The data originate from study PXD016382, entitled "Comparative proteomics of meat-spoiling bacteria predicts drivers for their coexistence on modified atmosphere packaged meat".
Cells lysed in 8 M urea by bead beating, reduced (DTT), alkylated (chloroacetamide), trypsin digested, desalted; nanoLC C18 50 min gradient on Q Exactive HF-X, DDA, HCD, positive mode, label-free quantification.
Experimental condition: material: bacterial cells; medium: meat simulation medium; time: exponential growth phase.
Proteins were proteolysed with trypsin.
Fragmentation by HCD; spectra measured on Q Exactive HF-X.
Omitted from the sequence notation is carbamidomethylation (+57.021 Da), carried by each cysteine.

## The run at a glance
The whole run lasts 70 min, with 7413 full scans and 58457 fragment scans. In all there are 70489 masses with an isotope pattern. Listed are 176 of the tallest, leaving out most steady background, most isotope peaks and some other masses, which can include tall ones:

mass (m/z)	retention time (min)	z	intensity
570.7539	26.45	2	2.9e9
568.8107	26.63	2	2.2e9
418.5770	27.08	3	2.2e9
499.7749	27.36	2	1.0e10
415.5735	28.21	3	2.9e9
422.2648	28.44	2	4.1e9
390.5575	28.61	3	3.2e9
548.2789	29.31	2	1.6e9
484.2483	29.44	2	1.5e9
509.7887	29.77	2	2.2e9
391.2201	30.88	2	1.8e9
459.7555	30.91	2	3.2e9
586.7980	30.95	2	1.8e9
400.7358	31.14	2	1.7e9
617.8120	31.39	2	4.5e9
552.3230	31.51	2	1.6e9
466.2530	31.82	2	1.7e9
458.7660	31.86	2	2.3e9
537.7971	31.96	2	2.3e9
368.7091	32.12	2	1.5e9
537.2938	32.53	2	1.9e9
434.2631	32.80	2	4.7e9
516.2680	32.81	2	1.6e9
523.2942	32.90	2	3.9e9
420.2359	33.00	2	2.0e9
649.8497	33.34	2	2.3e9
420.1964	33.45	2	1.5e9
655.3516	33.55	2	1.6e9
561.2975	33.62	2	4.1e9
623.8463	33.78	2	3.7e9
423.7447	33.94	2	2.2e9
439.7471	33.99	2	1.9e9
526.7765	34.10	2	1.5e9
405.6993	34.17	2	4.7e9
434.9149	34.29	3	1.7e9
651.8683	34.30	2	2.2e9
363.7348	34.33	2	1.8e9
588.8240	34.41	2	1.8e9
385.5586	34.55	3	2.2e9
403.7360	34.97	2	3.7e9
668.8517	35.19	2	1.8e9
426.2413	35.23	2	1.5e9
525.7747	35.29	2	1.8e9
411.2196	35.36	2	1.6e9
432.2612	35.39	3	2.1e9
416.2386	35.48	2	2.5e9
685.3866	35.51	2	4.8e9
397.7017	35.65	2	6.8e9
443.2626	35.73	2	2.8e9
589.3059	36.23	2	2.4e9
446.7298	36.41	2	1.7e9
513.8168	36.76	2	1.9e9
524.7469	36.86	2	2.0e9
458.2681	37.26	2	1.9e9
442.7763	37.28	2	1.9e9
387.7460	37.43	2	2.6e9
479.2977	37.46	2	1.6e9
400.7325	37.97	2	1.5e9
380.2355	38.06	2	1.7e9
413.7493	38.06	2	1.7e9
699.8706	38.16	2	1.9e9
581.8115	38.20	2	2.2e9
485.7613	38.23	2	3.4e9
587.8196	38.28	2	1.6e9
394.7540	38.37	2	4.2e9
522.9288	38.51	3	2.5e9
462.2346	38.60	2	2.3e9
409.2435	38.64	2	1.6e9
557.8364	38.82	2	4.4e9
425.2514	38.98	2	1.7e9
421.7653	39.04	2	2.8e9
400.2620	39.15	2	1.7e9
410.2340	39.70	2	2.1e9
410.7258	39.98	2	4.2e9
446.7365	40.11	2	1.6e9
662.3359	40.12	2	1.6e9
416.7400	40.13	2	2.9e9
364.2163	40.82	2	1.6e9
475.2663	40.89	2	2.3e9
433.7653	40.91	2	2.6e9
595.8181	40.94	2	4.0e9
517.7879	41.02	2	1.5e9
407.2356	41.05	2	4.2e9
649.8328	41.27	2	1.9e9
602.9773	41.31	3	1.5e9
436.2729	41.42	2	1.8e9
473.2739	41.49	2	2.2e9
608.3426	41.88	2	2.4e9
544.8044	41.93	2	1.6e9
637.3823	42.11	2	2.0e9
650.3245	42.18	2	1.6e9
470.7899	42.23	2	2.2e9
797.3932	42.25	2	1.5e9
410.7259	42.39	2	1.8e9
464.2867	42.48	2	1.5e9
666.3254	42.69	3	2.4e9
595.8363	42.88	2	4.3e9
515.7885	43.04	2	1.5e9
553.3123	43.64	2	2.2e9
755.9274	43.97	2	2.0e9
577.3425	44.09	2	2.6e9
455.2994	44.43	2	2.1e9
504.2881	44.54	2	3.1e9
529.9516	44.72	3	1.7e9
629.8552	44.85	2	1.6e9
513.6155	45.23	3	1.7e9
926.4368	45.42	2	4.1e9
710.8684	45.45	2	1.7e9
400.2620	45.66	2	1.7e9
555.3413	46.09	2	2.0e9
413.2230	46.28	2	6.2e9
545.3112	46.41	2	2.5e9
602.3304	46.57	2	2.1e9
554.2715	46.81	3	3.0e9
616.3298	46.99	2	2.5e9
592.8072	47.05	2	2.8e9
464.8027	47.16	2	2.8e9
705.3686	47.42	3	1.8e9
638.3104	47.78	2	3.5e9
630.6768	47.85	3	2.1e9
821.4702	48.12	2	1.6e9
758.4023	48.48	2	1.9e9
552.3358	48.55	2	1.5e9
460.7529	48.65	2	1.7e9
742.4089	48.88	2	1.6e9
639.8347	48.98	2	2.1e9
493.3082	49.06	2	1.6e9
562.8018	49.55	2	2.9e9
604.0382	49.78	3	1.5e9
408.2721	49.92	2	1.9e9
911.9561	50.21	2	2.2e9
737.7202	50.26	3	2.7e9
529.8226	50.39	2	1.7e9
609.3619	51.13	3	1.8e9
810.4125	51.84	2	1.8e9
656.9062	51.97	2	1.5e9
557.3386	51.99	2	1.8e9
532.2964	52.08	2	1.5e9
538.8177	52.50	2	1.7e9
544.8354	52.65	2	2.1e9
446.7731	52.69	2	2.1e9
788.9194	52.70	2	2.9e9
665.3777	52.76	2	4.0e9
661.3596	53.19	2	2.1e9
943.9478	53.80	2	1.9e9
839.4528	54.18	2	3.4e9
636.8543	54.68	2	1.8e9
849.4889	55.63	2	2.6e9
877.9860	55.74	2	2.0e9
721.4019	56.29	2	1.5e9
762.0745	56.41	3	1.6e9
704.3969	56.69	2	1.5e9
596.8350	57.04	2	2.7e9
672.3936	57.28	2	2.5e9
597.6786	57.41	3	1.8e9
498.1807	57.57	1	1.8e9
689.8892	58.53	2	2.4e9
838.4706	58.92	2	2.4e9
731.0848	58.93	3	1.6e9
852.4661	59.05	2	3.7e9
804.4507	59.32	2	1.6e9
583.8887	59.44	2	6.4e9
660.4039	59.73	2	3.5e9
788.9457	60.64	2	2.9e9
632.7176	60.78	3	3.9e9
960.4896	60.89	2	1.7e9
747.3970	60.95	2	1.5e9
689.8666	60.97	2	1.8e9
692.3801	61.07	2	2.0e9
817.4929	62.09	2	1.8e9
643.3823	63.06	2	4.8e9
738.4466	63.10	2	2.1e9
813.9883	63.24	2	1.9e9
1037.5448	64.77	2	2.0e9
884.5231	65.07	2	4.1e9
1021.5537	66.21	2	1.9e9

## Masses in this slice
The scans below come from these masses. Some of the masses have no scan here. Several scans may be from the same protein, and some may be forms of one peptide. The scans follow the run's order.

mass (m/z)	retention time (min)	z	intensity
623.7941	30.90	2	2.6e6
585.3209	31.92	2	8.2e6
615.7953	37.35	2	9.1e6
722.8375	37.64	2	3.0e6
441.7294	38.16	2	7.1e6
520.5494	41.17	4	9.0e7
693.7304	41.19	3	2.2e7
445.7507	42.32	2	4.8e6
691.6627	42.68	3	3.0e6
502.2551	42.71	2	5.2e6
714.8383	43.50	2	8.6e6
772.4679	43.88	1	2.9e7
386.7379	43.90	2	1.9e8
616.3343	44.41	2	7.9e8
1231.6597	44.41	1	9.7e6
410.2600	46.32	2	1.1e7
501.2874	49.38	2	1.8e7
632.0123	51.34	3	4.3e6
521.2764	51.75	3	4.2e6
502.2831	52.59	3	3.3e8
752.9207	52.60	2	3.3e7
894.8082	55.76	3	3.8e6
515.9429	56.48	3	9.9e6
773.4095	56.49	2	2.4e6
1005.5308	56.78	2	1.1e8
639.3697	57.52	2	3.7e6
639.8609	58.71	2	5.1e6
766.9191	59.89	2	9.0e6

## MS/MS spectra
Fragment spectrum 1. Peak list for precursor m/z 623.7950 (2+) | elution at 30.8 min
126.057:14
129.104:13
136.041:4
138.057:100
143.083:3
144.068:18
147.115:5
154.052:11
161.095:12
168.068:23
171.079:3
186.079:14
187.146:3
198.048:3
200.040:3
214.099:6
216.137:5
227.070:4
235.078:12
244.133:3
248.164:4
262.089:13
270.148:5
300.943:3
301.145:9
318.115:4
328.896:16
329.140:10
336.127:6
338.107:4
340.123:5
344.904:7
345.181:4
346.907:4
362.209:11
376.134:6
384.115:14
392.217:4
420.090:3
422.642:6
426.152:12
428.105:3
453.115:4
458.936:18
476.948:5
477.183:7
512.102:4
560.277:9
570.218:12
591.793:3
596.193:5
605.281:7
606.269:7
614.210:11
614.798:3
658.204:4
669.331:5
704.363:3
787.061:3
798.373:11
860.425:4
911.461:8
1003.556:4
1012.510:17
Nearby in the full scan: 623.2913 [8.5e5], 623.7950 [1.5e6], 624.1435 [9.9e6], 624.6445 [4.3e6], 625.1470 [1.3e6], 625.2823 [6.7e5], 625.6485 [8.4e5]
Top candidate: SM[Oxidation]TLENYSSAK (0.90)
Assignments:
  147.115 y(1)
  392.217 y(4)
  669.331 y(6)
  798.373 y(7)
  911.461 y(8)
  1012.510 y(9)
  235.078 b(2)
  336.127 b(3)
  129.104 y(1)-18
  171.079 b(2)-64
  318.115 b(3)-18
  591.793 p-64(2+)

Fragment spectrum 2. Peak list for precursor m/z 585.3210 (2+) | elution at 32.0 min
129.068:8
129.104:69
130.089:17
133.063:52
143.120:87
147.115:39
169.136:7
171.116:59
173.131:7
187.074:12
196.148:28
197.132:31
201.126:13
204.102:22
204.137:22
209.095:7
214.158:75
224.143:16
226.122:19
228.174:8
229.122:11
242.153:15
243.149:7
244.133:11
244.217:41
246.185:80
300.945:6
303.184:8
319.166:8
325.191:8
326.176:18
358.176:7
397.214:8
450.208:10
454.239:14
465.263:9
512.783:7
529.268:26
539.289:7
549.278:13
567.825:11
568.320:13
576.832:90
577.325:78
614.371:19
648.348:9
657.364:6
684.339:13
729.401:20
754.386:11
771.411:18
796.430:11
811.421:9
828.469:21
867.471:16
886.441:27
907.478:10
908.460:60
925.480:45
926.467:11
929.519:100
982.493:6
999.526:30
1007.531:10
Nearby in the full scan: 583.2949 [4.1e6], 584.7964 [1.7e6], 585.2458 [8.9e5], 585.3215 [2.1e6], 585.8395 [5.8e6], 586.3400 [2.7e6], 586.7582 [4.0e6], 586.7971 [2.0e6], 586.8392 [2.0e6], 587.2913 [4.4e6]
Top candidate: AVLDNKPVEAN (0.98)
Assignments:
  133.063 y(1)
  204.102 y(2)
  529.268 y(5)
  657.364 y(6)
  771.411 y(7)
  886.441 y(8)
  999.526 y(9)
  171.116 b(2)
  187.074 y(2)-17
  754.386 y(7)-17
  982.493 y(9)-17
  143.120 a(2)
  326.176 internal-PVE
  358.176 internal-DNK
  397.214 internal-PVEA

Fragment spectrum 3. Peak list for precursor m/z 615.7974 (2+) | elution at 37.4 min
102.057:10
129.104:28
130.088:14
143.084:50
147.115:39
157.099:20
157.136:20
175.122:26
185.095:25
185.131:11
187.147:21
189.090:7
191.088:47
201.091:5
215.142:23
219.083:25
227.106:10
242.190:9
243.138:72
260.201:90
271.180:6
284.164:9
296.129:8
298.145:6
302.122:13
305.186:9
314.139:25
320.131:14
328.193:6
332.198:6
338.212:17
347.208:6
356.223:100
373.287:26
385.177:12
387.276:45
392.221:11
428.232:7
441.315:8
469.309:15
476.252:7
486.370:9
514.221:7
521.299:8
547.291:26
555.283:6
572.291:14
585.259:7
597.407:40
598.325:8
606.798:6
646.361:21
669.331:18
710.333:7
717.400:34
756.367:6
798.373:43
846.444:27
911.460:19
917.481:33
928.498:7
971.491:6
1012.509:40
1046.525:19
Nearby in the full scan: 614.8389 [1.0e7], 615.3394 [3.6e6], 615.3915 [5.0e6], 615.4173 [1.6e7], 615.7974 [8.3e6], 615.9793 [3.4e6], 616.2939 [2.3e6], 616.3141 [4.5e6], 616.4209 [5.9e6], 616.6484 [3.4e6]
Compared with scan 1, the neutral mass is about 16.00 Da lighter. Shared peaks include scan 1's y(1), y(4), y(6), y(7), y(8) and y(9). Moved by the same mass: that scan's b(2) to 219.083, b(3) to 320.131.
Top candidate: SMTLENYSSAK (0.99)
Assignments:
  147.115 y(1)
  305.186 y(3)
  392.221 y(4)
  555.283 y(5)
  669.331 y(6)
  798.373 y(7)
  911.460 y(8)
  1012.509 y(9)
  219.083 b(2)
  320.131 b(3)
  129.104 y(1)-18
  130.088 y(1)-17
  302.122 b(3)-18
  191.088 a(2)
  102.057 E immonium

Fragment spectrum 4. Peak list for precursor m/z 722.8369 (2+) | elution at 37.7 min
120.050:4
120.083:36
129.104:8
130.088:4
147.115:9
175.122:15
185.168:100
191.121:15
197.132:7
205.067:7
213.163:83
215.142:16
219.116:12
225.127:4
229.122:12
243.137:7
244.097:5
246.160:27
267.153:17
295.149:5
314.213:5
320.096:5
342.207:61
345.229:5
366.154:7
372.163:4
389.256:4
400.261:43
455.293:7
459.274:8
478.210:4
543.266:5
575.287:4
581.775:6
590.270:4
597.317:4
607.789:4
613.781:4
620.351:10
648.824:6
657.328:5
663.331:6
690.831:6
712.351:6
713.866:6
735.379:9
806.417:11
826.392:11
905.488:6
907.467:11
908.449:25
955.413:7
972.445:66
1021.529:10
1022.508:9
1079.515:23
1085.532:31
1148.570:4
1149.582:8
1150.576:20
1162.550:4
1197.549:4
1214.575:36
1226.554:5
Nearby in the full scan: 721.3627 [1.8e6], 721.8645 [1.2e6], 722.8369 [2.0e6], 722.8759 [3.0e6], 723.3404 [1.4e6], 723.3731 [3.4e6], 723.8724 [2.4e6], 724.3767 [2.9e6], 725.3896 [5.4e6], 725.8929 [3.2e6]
Top candidate: AFM[Oxidation]GDTADGYPGVK (0.99)
Assignments:
  147.115 y(1)
  400.261 y(4)
  620.351 y(6)
  735.379 y(7)
  806.417 y(8)
  907.467 y(9)
  1079.515 y(11)
  1226.554 y(12)
  613.781 y(12)(2+)
  219.116 b(2)
  366.154 b(3)
  129.104 y(1)-18
  130.088 y(1)-17
  1162.550 y(12)-64
  191.121 a(2)
  690.831 p-64(2+)
  244.097 internal-ADG
  320.096 internal-M[Oxidation]GD
  120.083 F immonium

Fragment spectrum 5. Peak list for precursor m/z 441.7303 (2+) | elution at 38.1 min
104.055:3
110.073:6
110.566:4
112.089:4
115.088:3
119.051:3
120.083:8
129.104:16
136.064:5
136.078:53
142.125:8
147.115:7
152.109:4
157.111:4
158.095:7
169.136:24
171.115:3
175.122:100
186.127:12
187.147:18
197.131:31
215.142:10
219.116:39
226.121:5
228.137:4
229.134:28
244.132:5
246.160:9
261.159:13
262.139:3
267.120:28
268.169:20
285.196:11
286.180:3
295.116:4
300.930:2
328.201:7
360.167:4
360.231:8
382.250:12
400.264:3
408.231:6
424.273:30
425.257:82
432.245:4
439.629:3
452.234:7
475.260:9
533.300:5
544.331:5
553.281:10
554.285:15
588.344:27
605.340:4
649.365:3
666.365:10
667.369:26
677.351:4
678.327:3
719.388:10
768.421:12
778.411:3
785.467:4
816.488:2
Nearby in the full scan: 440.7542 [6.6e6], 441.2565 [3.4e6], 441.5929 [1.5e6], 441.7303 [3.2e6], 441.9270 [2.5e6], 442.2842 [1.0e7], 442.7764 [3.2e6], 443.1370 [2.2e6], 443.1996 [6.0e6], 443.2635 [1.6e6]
Top candidate: YMIDVNK (0.99)
Assignments:
  147.115 y(1)
  261.159 y(2)
  360.231 y(3)
  475.260 y(4)
  588.344 y(5)
  719.388 y(6)
  295.116 b(2)
  129.104 y(1)-18
  244.132 y(2)-17
  267.120 a(2)
  360.167 internal-MID
  104.055 M immonium
  136.078 Y immonium

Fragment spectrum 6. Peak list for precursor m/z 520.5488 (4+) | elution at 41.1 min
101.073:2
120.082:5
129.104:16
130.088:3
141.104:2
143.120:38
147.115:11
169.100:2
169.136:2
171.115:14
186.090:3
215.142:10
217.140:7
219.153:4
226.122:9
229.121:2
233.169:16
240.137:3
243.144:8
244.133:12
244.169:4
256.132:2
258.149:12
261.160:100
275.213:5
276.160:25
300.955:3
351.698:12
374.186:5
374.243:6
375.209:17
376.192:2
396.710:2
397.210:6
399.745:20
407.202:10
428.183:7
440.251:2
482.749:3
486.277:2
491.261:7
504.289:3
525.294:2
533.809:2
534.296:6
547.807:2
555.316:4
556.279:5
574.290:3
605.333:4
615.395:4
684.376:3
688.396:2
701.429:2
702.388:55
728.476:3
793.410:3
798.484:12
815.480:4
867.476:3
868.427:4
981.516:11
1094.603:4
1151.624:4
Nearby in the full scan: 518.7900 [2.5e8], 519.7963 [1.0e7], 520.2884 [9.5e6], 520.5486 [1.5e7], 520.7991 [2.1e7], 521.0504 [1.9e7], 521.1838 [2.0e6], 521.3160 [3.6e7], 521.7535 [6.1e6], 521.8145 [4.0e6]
Top candidate: AVLDNKPVEANILPASGDKK (0.90)
Assignments:
  147.115 y(1)
  275.213 y(2)
  534.296 y(5)
  605.333 y(6)
  702.388 y(7)
  351.698 y(7)(2+)
  815.480 y(8)
  171.115 b(2)
  1151.624 b(11)
  129.104 y(1)-18
  130.088 y(1)-17
  684.376 y(7)-18
  143.120 a(2)
  256.132 internal-PAS
  428.183 internal-PASGD
  556.279 internal-PASGDK

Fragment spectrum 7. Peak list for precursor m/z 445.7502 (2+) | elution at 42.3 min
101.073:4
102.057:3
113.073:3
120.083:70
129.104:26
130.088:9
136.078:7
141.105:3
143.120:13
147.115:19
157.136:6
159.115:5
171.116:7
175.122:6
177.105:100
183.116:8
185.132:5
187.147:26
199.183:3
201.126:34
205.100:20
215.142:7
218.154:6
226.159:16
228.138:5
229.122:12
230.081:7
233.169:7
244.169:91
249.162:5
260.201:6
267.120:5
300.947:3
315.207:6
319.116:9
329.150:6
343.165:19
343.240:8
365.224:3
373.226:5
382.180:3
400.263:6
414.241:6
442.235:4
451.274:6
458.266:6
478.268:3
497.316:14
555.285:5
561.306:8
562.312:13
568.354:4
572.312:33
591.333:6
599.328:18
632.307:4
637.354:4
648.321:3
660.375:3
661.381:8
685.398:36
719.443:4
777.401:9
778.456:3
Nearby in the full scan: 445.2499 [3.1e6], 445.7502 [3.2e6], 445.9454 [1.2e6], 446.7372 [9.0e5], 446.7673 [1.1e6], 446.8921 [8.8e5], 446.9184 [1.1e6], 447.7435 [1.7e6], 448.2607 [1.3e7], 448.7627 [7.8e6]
Top candidate: GFINDVPK selected as M+1 (0.99)
Assignments:
  147.115 y(1)
  244.169 y(2)
  343.240 y(3)
  458.266 y(4)
  572.312 y(5)
  685.398 y(6)
  205.100 b(2)
  129.104 y(1)-18
  130.088 y(1)-17
  226.159 y(2)-18
  555.285 y(5)-17
  177.105 a(2)
  228.138 internal-IN
  230.081 internal-ND
  329.150 internal-NDV
  343.165 internal-IND
  442.235 internal-INDV
  120.083 F immonium

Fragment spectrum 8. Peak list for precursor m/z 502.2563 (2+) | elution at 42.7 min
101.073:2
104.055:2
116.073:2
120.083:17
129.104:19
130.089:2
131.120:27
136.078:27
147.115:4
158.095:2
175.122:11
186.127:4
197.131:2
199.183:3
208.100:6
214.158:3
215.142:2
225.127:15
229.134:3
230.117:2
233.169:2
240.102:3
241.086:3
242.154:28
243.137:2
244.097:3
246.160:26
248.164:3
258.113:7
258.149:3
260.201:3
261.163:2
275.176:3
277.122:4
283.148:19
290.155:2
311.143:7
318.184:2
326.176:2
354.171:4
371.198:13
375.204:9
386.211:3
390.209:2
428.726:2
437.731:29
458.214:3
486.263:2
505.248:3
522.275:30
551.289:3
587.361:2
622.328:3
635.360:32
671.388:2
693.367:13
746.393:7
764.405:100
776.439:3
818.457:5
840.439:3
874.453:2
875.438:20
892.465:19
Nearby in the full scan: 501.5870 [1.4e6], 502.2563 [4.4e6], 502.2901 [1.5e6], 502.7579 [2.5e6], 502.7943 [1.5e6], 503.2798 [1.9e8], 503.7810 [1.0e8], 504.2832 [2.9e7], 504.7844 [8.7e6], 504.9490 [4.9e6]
Top candidate: YFAAFEQK (0.99)
Assignments:
  147.115 y(1)
  275.176 y(2)
  551.289 y(4)
  622.328 y(5)
  693.367 y(6)
  840.439 y(7)
  311.143 b(2)
  129.104 y(1)-18
  130.089 y(1)-17
  258.149 y(2)-17
  386.211 y(3)-18
  283.148 a(2)
  101.073 Q immonium
  120.083 F immonium
  136.078 Y immonium

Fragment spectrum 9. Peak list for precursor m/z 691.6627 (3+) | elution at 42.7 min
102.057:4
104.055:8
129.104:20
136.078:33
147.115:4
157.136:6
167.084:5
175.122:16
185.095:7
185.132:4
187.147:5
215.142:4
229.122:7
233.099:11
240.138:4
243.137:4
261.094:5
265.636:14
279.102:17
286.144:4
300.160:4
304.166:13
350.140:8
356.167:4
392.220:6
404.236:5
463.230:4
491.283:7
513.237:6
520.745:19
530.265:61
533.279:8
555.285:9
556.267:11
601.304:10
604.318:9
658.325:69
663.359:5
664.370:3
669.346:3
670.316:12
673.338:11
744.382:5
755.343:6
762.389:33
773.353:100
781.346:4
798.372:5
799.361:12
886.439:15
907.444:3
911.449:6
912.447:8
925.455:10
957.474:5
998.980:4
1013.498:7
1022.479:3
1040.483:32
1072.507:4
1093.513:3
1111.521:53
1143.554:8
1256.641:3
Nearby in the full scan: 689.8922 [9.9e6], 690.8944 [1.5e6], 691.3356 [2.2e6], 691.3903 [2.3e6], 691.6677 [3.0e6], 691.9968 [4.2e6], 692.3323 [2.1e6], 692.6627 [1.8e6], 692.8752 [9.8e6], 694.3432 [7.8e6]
Compared with scan 3, this peptide measures about 842.39 Da heavier. The peaks in common include that scan's y(1), y(4) and y(5).
Top candidate: EMLEKPNSMTLEN[Deamidated]YSSAK (0.90)
Assignments:
  147.115 y(1)
  392.220 y(4)
  555.285 y(5)
  670.316 y(6)
  799.361 y(7)
  912.447 y(8)
  1013.498 y(9)
  261.094 b(2)
  129.104 y(1)-18
  781.346 y(7)-18
  356.167 b(3)-18
  911.449 b(8)-18
  102.057 a(1)
  233.099 a(2)
  104.055 M immonium
  136.078 Y immonium

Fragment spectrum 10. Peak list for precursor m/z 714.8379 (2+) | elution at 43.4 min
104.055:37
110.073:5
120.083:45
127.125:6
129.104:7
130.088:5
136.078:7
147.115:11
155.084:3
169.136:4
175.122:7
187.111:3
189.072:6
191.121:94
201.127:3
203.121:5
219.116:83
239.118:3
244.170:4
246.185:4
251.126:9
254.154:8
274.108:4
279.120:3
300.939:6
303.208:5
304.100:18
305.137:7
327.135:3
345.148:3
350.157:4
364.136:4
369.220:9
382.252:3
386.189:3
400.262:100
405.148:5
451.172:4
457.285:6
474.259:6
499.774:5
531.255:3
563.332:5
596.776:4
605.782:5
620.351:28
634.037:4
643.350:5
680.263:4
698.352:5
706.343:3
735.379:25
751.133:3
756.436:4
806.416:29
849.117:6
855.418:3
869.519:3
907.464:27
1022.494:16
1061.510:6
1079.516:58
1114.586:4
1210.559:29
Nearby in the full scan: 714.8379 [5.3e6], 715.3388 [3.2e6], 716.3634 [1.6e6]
Relative to scan 4, this peptide measures about 16.00 Da lighter. The peaks in common include scan 4's b(2), y(1), y(4), y(6), y(7), y(8), y(9) and y(11). Moved by the same mass, divided by the ion's charge: that scan's b(3) to 350.157, y(12) to 1210.559, y(12)(2+) to 605.782.
Top candidate: AFMGDTADGYPGVK (0.99)
Assignments:
  147.115 y(1)
  246.185 y(2)
  303.208 y(3)
  400.262 y(4)
  563.332 y(5)
  620.351 y(6)
  735.379 y(7)
  806.416 y(8)
  907.464 y(9)
  1022.494 y(10)
  1079.516 y(11)
  1210.559 y(12)
  605.782 y(12)(2+)
  219.116 b(2)
  350.157 b(3)
  129.104 y(1)-18
  130.088 y(1)-17
  382.252 y(4)-18
  1061.510 y(11)-18
  531.255 y(11)-18(2+)
  596.776 y(12)-18(2+)
  191.121 a(2)
  155.084 internal-PG
  189.072 internal-MG
  251.126 internal-FM-28
  254.154 internal-PGV
  274.108 internal-GDT
  279.120 internal-FM
  304.100 internal-MGD
  345.148 internal-GDTA
  405.148 internal-MGDT
  451.172 internal-FMGD
  104.055 M immonium
  120.083 F immonium
  136.078 Y immonium

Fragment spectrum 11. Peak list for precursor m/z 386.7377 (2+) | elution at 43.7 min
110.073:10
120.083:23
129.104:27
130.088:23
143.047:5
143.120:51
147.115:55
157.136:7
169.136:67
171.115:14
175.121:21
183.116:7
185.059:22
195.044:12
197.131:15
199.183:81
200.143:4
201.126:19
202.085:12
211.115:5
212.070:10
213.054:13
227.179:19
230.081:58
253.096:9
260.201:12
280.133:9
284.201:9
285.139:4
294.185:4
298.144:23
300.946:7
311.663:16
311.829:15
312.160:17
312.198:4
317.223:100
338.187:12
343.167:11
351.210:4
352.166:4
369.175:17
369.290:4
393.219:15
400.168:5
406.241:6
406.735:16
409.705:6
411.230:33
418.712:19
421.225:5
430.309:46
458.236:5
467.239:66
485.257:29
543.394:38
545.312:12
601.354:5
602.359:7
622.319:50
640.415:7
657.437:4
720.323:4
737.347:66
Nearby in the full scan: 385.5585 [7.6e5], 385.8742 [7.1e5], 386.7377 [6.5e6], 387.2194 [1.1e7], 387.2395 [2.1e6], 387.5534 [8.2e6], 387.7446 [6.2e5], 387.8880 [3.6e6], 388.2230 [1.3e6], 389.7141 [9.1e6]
Top candidate: DNLIGLK (0.95)
Assignments:
  147.115 y(1)
  260.201 y(2)
  317.223 y(3)
  430.309 y(4)
  543.394 y(5)
  657.437 y(6)
  230.081 b(2)
  343.167 b(3)
  129.104 y(1)-18
  130.088 y(1)-17
  640.415 y(6)-17
  212.070 b(2)-18
  213.054 b(2)-17
  202.085 a(2)
  284.201 internal-LIG

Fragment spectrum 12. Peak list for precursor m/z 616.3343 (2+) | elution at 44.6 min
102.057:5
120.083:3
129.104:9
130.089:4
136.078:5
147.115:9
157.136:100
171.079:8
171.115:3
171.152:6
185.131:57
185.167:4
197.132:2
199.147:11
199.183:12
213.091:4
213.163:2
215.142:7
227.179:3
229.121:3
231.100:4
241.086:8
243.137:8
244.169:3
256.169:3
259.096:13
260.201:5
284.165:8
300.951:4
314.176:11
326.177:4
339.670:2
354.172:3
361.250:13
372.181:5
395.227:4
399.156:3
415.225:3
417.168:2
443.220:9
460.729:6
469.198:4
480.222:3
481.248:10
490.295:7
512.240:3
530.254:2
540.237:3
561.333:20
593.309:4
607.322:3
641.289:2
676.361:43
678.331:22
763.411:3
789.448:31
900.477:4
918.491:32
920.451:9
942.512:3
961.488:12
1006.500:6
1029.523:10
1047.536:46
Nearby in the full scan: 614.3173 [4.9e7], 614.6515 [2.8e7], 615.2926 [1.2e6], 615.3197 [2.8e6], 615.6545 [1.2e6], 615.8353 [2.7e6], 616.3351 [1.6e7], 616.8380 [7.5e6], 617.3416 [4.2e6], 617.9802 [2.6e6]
Top candidate: ALEEIDAETLK (0.99)
Assignments:
  147.115 y(1)
  260.201 y(2)
  361.250 y(3)
  490.295 y(4)
  561.333 y(5)
  676.361 y(6)
  789.448 y(7)
  395.227 y(7)(2+)
  918.491 y(8)
  1047.536 y(9)
  185.131 b(2)
  314.176 b(3)
  443.220 b(4)
  129.104 y(1)-18
  130.089 y(1)-17
  900.477 y(8)-18
  1029.523 y(9)-18
  157.136 a(2)
  415.225 a(4)
  607.322 p-18(2+)
  197.132 internal-TL-18
  213.091 internal-ET-18
  215.142 internal-TL
  229.121 internal-ID
  231.100 internal-ET
  241.086 internal-EE-18
  243.137 internal-LE
  259.096 internal-EE
  354.172 internal-LEE-18
  372.181 internal-LEE
  417.168 internal-DAET
  102.057 E immonium

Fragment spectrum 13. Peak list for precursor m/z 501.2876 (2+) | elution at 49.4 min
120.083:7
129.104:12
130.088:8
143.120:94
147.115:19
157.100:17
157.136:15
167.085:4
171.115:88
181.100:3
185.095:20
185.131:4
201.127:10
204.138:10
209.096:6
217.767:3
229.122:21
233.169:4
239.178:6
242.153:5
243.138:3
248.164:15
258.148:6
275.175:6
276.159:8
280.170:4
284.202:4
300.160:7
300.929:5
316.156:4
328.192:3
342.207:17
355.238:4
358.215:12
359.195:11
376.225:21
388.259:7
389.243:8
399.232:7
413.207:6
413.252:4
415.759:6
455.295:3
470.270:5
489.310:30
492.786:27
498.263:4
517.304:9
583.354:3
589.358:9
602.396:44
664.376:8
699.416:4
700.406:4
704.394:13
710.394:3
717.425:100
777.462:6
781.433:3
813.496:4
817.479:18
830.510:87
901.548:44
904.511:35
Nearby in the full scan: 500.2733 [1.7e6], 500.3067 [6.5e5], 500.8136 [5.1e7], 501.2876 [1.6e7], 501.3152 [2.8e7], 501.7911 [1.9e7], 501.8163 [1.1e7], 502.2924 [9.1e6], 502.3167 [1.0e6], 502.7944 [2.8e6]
Top candidate: PSIDSLLEK (0.99)
Assignments:
  147.115 y(1)
  276.159 y(2)
  389.243 y(3)
  589.358 y(5)
  704.394 y(6)
  817.479 y(7)
  904.511 y(8)
  185.095 b(2)
  413.207 b(4)
  129.104 y(1)-18
  130.088 y(1)-17
  258.148 y(2)-18
  167.085 b(2)-18
  280.170 b(3)-18
  157.100 a(2)

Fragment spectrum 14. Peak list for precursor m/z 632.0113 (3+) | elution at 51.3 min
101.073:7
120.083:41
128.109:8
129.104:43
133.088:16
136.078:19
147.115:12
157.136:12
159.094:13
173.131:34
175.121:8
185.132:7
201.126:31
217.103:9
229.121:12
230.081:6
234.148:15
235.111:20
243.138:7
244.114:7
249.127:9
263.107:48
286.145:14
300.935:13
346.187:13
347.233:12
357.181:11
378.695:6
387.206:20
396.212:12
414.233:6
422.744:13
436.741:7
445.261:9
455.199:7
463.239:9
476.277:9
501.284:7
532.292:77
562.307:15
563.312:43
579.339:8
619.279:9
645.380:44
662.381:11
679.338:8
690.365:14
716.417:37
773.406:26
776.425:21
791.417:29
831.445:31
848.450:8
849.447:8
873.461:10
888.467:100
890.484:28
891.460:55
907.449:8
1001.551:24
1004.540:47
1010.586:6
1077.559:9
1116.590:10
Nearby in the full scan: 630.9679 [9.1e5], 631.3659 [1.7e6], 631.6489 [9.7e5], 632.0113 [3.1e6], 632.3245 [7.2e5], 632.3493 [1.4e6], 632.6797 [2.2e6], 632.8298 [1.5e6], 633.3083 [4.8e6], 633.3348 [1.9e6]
Top candidate: KYGNVQTVIDNVSELSK (0.99)
Assignments:
  147.115 y(1)
  234.148 y(2)
  347.233 y(3)
  476.277 y(4)
  563.312 y(5)
  662.381 y(6)
  776.425 y(7)
  891.460 y(8)
  1004.540 y(9)
  463.239 b(4)
  562.307 b(5)
  690.365 b(6)
  791.417 b(7)
  396.212 b(7)(2+)
  890.484 b(8)
  129.104 y(1)-18
  387.206 b(7)-18(2+)
  873.461 b(8)-17
  436.741 b(8)-18(2+)
  101.073 Q immonium
  136.078 Y immonium

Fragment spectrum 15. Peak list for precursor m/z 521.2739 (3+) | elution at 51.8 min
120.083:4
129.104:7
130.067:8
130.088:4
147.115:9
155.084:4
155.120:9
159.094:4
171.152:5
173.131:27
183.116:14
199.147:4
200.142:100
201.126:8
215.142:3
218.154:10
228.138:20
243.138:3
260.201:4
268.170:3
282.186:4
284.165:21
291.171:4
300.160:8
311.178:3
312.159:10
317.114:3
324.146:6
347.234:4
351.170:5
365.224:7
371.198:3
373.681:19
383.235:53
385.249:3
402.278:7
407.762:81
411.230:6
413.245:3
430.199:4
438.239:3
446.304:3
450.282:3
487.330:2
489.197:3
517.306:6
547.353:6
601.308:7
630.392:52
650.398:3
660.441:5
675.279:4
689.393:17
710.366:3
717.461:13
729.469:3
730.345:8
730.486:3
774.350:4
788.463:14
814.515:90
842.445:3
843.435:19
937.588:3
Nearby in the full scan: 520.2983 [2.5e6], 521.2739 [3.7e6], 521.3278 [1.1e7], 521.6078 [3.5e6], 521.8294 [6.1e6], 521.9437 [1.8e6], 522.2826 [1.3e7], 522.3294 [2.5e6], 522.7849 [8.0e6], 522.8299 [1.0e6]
Top candidate: GFHM[Oxidation]WVVSDNLLK (0.90)
Assignments:
  147.115 y(1)
  260.201 y(2)
  487.330 y(4)
  689.393 y(6)
  788.463 y(7)
  489.197 b(4)
  675.279 b(5)
  774.350 b(6)
  129.104 y(1)-18
  130.088 y(1)-17
  324.146 b(3)-18
  120.083 F immonium
  159.094 W immonium
Likely also present: NLPGLTVSLK (2+), giving b(2) 228.138, y(3) 347.234, y(4) 446.304, y(5) 547.353, y(6) 660.441, y(7) 717.461, y(8) 814.515

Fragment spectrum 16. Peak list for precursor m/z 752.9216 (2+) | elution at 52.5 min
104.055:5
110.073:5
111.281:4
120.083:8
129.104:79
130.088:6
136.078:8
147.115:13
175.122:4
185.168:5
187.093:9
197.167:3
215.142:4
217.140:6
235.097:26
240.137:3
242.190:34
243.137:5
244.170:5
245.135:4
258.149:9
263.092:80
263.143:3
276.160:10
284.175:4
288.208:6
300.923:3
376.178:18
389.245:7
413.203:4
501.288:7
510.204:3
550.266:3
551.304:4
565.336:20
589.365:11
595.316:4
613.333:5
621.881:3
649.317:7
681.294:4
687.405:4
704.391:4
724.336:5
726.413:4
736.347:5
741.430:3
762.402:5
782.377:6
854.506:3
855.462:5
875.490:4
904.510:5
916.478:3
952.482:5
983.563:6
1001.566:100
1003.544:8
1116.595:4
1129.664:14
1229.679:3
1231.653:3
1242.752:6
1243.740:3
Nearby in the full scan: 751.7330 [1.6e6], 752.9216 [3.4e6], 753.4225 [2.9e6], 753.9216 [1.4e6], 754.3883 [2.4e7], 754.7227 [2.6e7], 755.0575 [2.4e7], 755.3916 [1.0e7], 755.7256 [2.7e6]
Relative to scan 13, this peptide measures about 503.27 Da heavier. Shared peaks include that scan's y(1), y(2), y(3), y(5), y(6) and y(8). Moved by the same mass: scan 13's b(4) to 916.478 (b(8) here).
Top candidate: MMIKPSIDSLLEK (0.99)
Assignments:
  147.115 y(1)
  276.160 y(2)
  389.245 y(3)
  589.365 y(5)
  704.391 y(6)
  904.510 y(8)
  1001.566 y(9)
  501.288 y(9)(2+)
  1129.664 y(10)
  565.336 y(10)(2+)
  1242.752 y(11)
  621.881 y(11)(2+)
  687.405 y(12)(2+)
  263.092 b(2)
  376.178 b(3)
  916.478 b(8)
  1116.595 b(10)
  1229.679 b(11)
  129.104 y(1)-18
  130.088 y(1)-17
  258.149 y(2)-18
  983.563 y(9)-18
  235.097 a(2)
  215.142 internal-LE-28
  242.190 internal-IK
  243.137 internal-LE
  104.055 M immonium
Likely also present: MLEQQLLSMGQAR (2+), giving y(1) 175.122, b(2) 245.135, y(6) 649.317, y(7) 762.402, y(8) 875.490, y(9) 1003.544

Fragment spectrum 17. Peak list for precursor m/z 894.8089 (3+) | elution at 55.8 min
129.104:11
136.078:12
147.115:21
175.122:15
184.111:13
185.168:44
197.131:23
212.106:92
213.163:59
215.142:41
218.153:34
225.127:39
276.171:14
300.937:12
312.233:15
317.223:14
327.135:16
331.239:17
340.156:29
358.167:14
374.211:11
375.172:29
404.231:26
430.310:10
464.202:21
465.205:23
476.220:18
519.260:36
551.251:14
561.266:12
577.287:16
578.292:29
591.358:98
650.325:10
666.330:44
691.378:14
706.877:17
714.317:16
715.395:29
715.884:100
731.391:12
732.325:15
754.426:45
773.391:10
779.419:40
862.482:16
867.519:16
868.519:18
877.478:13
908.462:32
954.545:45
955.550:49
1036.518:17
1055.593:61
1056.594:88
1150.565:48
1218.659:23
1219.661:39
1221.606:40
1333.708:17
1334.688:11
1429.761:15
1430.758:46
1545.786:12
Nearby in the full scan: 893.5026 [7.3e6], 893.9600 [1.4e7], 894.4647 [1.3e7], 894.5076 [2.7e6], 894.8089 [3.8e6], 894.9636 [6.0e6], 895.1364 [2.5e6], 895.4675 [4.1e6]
Top candidate: VIVSTYQAVSGAGNLANQELFDQTR selected as M+1 (0.95)
Assignments:
  175.122 y(1)
  276.171 y(2)
  404.231 y(3)
  519.260 y(4)
  666.330 y(5)
  779.419 y(6)
  908.462 y(7)
  1036.518 y(8)
  1150.565 y(9)
  1221.606 y(10)
  1334.688 y(11)
  213.163 b(2)
  312.233 b(3)
  862.482 b(8)
  185.168 a(2)
  136.078 Y immonium

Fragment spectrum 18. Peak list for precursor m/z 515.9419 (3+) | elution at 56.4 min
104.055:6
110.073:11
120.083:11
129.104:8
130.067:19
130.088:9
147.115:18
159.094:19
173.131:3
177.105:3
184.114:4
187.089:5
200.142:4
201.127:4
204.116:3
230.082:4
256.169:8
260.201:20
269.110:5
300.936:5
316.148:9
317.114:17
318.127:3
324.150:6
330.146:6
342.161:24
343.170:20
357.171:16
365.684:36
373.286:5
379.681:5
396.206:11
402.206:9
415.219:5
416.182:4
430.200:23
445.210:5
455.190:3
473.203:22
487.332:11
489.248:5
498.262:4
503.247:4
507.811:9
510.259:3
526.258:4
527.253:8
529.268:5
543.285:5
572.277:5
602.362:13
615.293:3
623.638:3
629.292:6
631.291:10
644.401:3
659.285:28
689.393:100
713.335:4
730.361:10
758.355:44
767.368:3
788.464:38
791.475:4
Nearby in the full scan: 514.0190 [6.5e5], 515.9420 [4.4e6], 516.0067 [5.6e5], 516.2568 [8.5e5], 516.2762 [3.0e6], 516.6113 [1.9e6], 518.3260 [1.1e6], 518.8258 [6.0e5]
Against scan 15, the neutral mass is about 16.00 Da lighter. Shared peaks include scan 15's y(1), y(2), y(4), y(6) and y(7). Shifted by that mass: that scan's b(4) to 473.203, b(5) to 659.285, b(6) to 758.355.
Top candidate: GFHMWVVSDNLLK (0.99)
Assignments:
  147.115 y(1)
  260.201 y(2)
  373.286 y(3)
  487.332 y(4)
  602.362 y(5)
  689.393 y(6)
  788.464 y(7)
  342.161 b(3)
  473.203 b(4)
  659.285 b(5)
  330.146 b(5)(2+)
  758.355 b(6)
  379.681 b(6)(2+)
  129.104 y(1)-18
  130.088 y(1)-17
  187.089 b(2)-18
  324.150 b(3)-18
  455.190 b(4)-18
  177.105 a(2)
  445.210 a(4)
  631.291 a(5)
  730.361 a(6)
  230.082 internal-DN
  269.110 internal-HM
  317.114 internal-SDN
  416.182 internal-FHM
  430.200 internal-SDNL
  104.055 M immonium
  110.073 H immonium
  120.083 F immonium
  159.094 W immonium

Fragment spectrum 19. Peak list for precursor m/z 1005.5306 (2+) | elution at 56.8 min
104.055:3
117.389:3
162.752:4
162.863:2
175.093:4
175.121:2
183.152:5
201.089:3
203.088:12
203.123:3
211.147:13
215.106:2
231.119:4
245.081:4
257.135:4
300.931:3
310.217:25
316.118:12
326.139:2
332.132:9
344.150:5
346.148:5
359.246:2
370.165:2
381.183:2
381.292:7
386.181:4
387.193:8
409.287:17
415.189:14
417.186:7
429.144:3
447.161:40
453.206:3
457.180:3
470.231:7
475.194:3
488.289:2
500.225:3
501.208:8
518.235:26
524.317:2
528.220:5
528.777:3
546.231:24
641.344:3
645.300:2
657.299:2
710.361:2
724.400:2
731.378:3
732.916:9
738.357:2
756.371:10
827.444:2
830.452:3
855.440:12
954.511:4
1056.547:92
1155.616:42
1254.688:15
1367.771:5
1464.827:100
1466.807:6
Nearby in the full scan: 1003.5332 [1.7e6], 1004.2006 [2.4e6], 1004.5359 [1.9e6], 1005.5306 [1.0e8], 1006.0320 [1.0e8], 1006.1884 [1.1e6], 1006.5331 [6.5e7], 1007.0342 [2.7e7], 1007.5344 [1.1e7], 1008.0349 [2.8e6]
Top candidate: MAEDVPLVVPEVNEEALR (0.99)
Assignments:
  175.121 y(1)
  359.246 y(3)
  488.289 y(4)
  731.378 y(6)
  830.452 y(7)
  1056.547 y(9)
  528.777 y(9)(2+)
  1155.616 y(10)
  1254.688 y(11)
  1367.771 y(12)
  1464.827 y(13)
  732.916 y(13)(2+)
  203.088 b(2)
  332.132 b(3)
  447.161 b(4)
  546.231 b(5)
  756.371 b(7)
  855.440 b(8)
  954.511 b(9)
  724.400 y(13)-17(2+)
  528.220 b(5)-18
  738.357 b(7)-18
  175.093 a(2)
  518.235 a(5)
  827.444 a(8)
  183.152 internal-PL-28
  201.089 internal-AE
  211.147 internal-PL
  215.106 internal-DV
  245.081 internal-ED
  310.217 internal-VPL
  316.118 internal-AED
  326.139 internal-EDV-18
  344.150 internal-EDV
  409.287 internal-VPLV
  415.189 internal-AEDV
  104.055 M immonium

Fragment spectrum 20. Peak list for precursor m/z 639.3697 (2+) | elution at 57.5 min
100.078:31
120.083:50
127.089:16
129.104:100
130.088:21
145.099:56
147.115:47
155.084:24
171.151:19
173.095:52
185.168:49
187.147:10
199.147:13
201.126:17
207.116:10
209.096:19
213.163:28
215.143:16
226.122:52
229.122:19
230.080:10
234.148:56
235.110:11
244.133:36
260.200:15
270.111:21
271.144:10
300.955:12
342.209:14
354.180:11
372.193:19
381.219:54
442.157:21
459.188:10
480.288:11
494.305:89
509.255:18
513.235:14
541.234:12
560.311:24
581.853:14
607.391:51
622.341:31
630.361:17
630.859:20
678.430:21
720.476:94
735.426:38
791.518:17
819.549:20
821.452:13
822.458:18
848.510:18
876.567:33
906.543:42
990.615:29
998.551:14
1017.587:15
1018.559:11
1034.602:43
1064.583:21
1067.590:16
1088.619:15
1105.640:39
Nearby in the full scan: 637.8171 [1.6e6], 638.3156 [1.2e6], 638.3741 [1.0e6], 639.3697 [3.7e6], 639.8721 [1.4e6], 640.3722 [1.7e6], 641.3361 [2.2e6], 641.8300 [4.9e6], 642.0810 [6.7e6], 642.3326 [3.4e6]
Top candidate: ATDNGVLILFSK (0.99)
Assignments:
  147.115 y(1)
  234.148 y(2)
  381.219 y(3)
  494.305 y(4)
  607.391 y(5)
  720.476 y(6)
  819.549 y(7)
  876.567 y(8)
  990.615 y(9)
  1105.640 y(10)
  173.095 b(2)
  459.188 b(5)
  129.104 y(1)-18
  130.088 y(1)-17
  1088.619 y(10)-17
  155.084 b(2)-18
  270.111 b(3)-18
  541.234 b(6)-17
  145.099 a(2)
  630.361 p-18(2+)
  630.859 p-17(2+)
  185.168 internal-VL-28
  207.116 internal-FS-28
  213.163 internal-VL
  230.080 internal-DN
  235.110 internal-FS
  271.144 internal-NGV
  120.083 F immonium

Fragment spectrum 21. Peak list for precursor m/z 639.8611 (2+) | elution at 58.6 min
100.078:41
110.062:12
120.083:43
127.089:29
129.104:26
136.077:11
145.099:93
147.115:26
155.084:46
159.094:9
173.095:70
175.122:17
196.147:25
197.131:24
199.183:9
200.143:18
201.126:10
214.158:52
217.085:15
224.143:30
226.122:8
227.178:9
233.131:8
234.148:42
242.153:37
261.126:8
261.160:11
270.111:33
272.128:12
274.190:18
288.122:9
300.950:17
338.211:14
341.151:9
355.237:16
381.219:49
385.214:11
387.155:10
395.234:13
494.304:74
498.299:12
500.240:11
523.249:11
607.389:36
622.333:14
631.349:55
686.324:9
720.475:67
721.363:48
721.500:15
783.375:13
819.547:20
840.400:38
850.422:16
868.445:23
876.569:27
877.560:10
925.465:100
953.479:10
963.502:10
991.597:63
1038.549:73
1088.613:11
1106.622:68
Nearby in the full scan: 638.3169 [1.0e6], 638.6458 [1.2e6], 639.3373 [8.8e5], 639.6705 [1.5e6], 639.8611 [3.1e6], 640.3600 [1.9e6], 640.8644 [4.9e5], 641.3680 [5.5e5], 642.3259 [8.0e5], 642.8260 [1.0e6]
Against scan 20, this peptide measures about 0.98 Da heavier. Shared peaks include that scan's y(1), y(2), y(3), y(4), y(5), y(6), y(7) and y(8). Moved by the same mass: that scan's y(9) to 991.597, y(10) to 1106.622.
Top candidate: ATDN[Deamidated]GVLILFSK (0.99)
Assignments:
  147.115 y(1)
  234.148 y(2)
  381.219 y(3)
  494.304 y(4)
  607.389 y(5)
  720.475 y(6)
  819.547 y(7)
  876.569 y(8)
  991.597 y(9)
  1106.622 y(10)
  173.095 b(2)
  288.122 b(3)
  129.104 y(1)-18
  1088.613 y(10)-18
  155.084 b(2)-18
  270.111 b(3)-18
  145.099 a(2)
  631.349 p-17(2+)
  199.183 internal-LI-28
  217.085 internal-TD
  227.178 internal-LI
  272.128 internal-N[Deamidated]GV
  385.214 internal-N[Deamidated]GVL
  387.155 internal-DN[Deamidated]GV
  120.083 F immonium

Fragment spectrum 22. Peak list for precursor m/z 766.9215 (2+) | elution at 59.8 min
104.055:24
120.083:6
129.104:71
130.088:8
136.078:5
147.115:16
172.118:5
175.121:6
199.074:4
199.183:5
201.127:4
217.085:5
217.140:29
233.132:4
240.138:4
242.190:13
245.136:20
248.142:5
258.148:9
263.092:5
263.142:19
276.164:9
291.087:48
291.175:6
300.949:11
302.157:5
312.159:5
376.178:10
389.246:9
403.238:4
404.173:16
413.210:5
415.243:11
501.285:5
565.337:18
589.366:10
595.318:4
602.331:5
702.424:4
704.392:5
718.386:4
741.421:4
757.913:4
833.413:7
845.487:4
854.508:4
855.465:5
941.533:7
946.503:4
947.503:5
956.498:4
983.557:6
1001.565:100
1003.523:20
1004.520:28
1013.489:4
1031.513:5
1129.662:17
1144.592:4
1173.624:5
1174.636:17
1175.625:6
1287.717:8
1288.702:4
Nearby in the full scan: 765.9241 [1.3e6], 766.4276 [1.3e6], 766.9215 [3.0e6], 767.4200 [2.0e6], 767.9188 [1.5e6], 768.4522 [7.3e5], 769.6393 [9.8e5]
Compared with scan 16, this peptide measures about 28.00 Da heavier. Recurring here: that scan's y(1), y(3), y(5), y(6), y(9), y(9)(2+), y(10) and y(10)(2+). Shifted by that mass: that scan's b(2) to 291.087, b(3) to 404.173, b(10) to 1144.592.
Top candidate: [Formyl]-MMIKPSIDSLLEK (0.85)
Assignments:
  147.115 y(1)
  389.246 y(3)
  589.366 y(5)
  704.392 y(6)
  1001.565 y(9)
  501.285 y(9)(2+)
  1129.662 y(10)
  565.337 y(10)(2+)
  291.087 b(2)
  404.173 b(3)
  1031.513 b(9)
  1144.592 b(10)
  129.104 y(1)-18
  130.088 y(1)-17
  258.148 y(2)-18
  983.557 y(9)-18
  1013.489 b(9)-18
  263.092 a(2)
  376.178 a(3)
  757.913 p-18(2+)
  201.127 internal-SI
  217.140 internal-MI-28
  242.190 internal-IK
  245.136 internal-MI
  413.210 internal-PSID
  104.055 M immonium

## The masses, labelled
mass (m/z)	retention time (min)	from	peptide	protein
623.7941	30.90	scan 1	SM[Oxidation]TLENYSSAK	rpoZ
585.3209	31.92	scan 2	AVLDNKPVEAN	asd
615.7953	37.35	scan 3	SMTLENYSSAK	rpoZ
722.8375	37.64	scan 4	AFM[Oxidation]GDTADGYPGVK	5'-3' exonuclease (A0A1D2L3G5)
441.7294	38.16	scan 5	YMIDVNK	TPM domain-containing protein (A0A1D2K643)
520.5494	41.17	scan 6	AVLDNKPVEANILPASGDKK	asd
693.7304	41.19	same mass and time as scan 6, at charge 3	AVLDNKPVEANILPASGDKK	asd
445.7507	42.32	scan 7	GFINDVPK selected as M+1	Sialate O-acetylesterase (A0A1D2LYL3)
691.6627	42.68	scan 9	EMLEKPNSMTLEN[Deamidated]YSSAK	rpoZ
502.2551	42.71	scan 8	YFAAFEQK	Sialate O-acetylesterase (A0A1D2LYL3)
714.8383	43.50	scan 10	AFMGDTADGYPGVK	5'-3' exonuclease (A0A1D2L3G5)
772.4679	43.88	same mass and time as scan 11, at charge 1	DNLIGLK	rpoC
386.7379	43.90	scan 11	DNLIGLK	rpoC
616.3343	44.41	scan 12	ALEEIDAETLK	rpoZ
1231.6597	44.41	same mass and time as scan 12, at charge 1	ALEEIDAETLK	rpoZ
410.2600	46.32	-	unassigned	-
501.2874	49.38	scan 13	PSIDSLLEK	rpoZ
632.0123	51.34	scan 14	KYGNVQTVIDNVSELSK	5'-3' exonuclease (A0A1D2L3G5)
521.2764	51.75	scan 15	GFHM[Oxidation]WVVSDNLLK	asd
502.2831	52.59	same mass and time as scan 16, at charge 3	MMIKPSIDSLLEK	rpoZ
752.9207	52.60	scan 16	MMIKPSIDSLLEK	rpoZ
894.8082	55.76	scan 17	VIVSTYQAVSGAGNLANQELFDQTR selected as M+1	asd
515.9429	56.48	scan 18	GFHMWVVSDNLLK	asd
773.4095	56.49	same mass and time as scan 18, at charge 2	GFHMWVVSDNLLK	asd
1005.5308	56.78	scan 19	MAEDVPLVVPEVNEEALR	asd
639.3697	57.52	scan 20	ATDNGVLILFSK	TPM domain-containing protein (A0A1D2K643)
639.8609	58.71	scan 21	ATDN[Deamidated]GVLILFSK	TPM domain-containing protein (A0A1D2K643)
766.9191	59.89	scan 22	[Formyl]-MMIKPSIDSLLEK	rpoZ

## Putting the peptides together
- Scans 1, 3, 9, 12, 13, 16 and 22: 5 peptides of DNA-directed RNA polymerase subunit omega (rpoZ, A0A291KIU7). These scans cover residues 1-13, 30-47 and 52-62 of its 71 residues.
- Scans 2, 6, 15, 17, 18 and 19: 5 peptides of Aspartate-semialdehyde dehydrogenase (asd, A0A1D2LWF2). These scans cover residues 102-119, 151-195 and 315-327 of its 346 residues.
- Scans 4, 10 and 14: 2 peptides of 5'-3' exonuclease (CNY62_10835, A0A1D2L3G5). These scans cover residues 175-188 and 201-217 of its 282 residues.
- Scans 5, 20 and 21: 2 peptides of TPM domain-containing protein (BTBSAS_190034, A0A1D2K643). These scans cover residues 56-62 and 103-114 of its 281 residues.
- Scans 7 and 8: 2 peptides of Sialate O-acetylesterase (CNY62_00495, A0A1D2LYL3). These scans cover residues 17-24 and 220-227 of its 282 residues.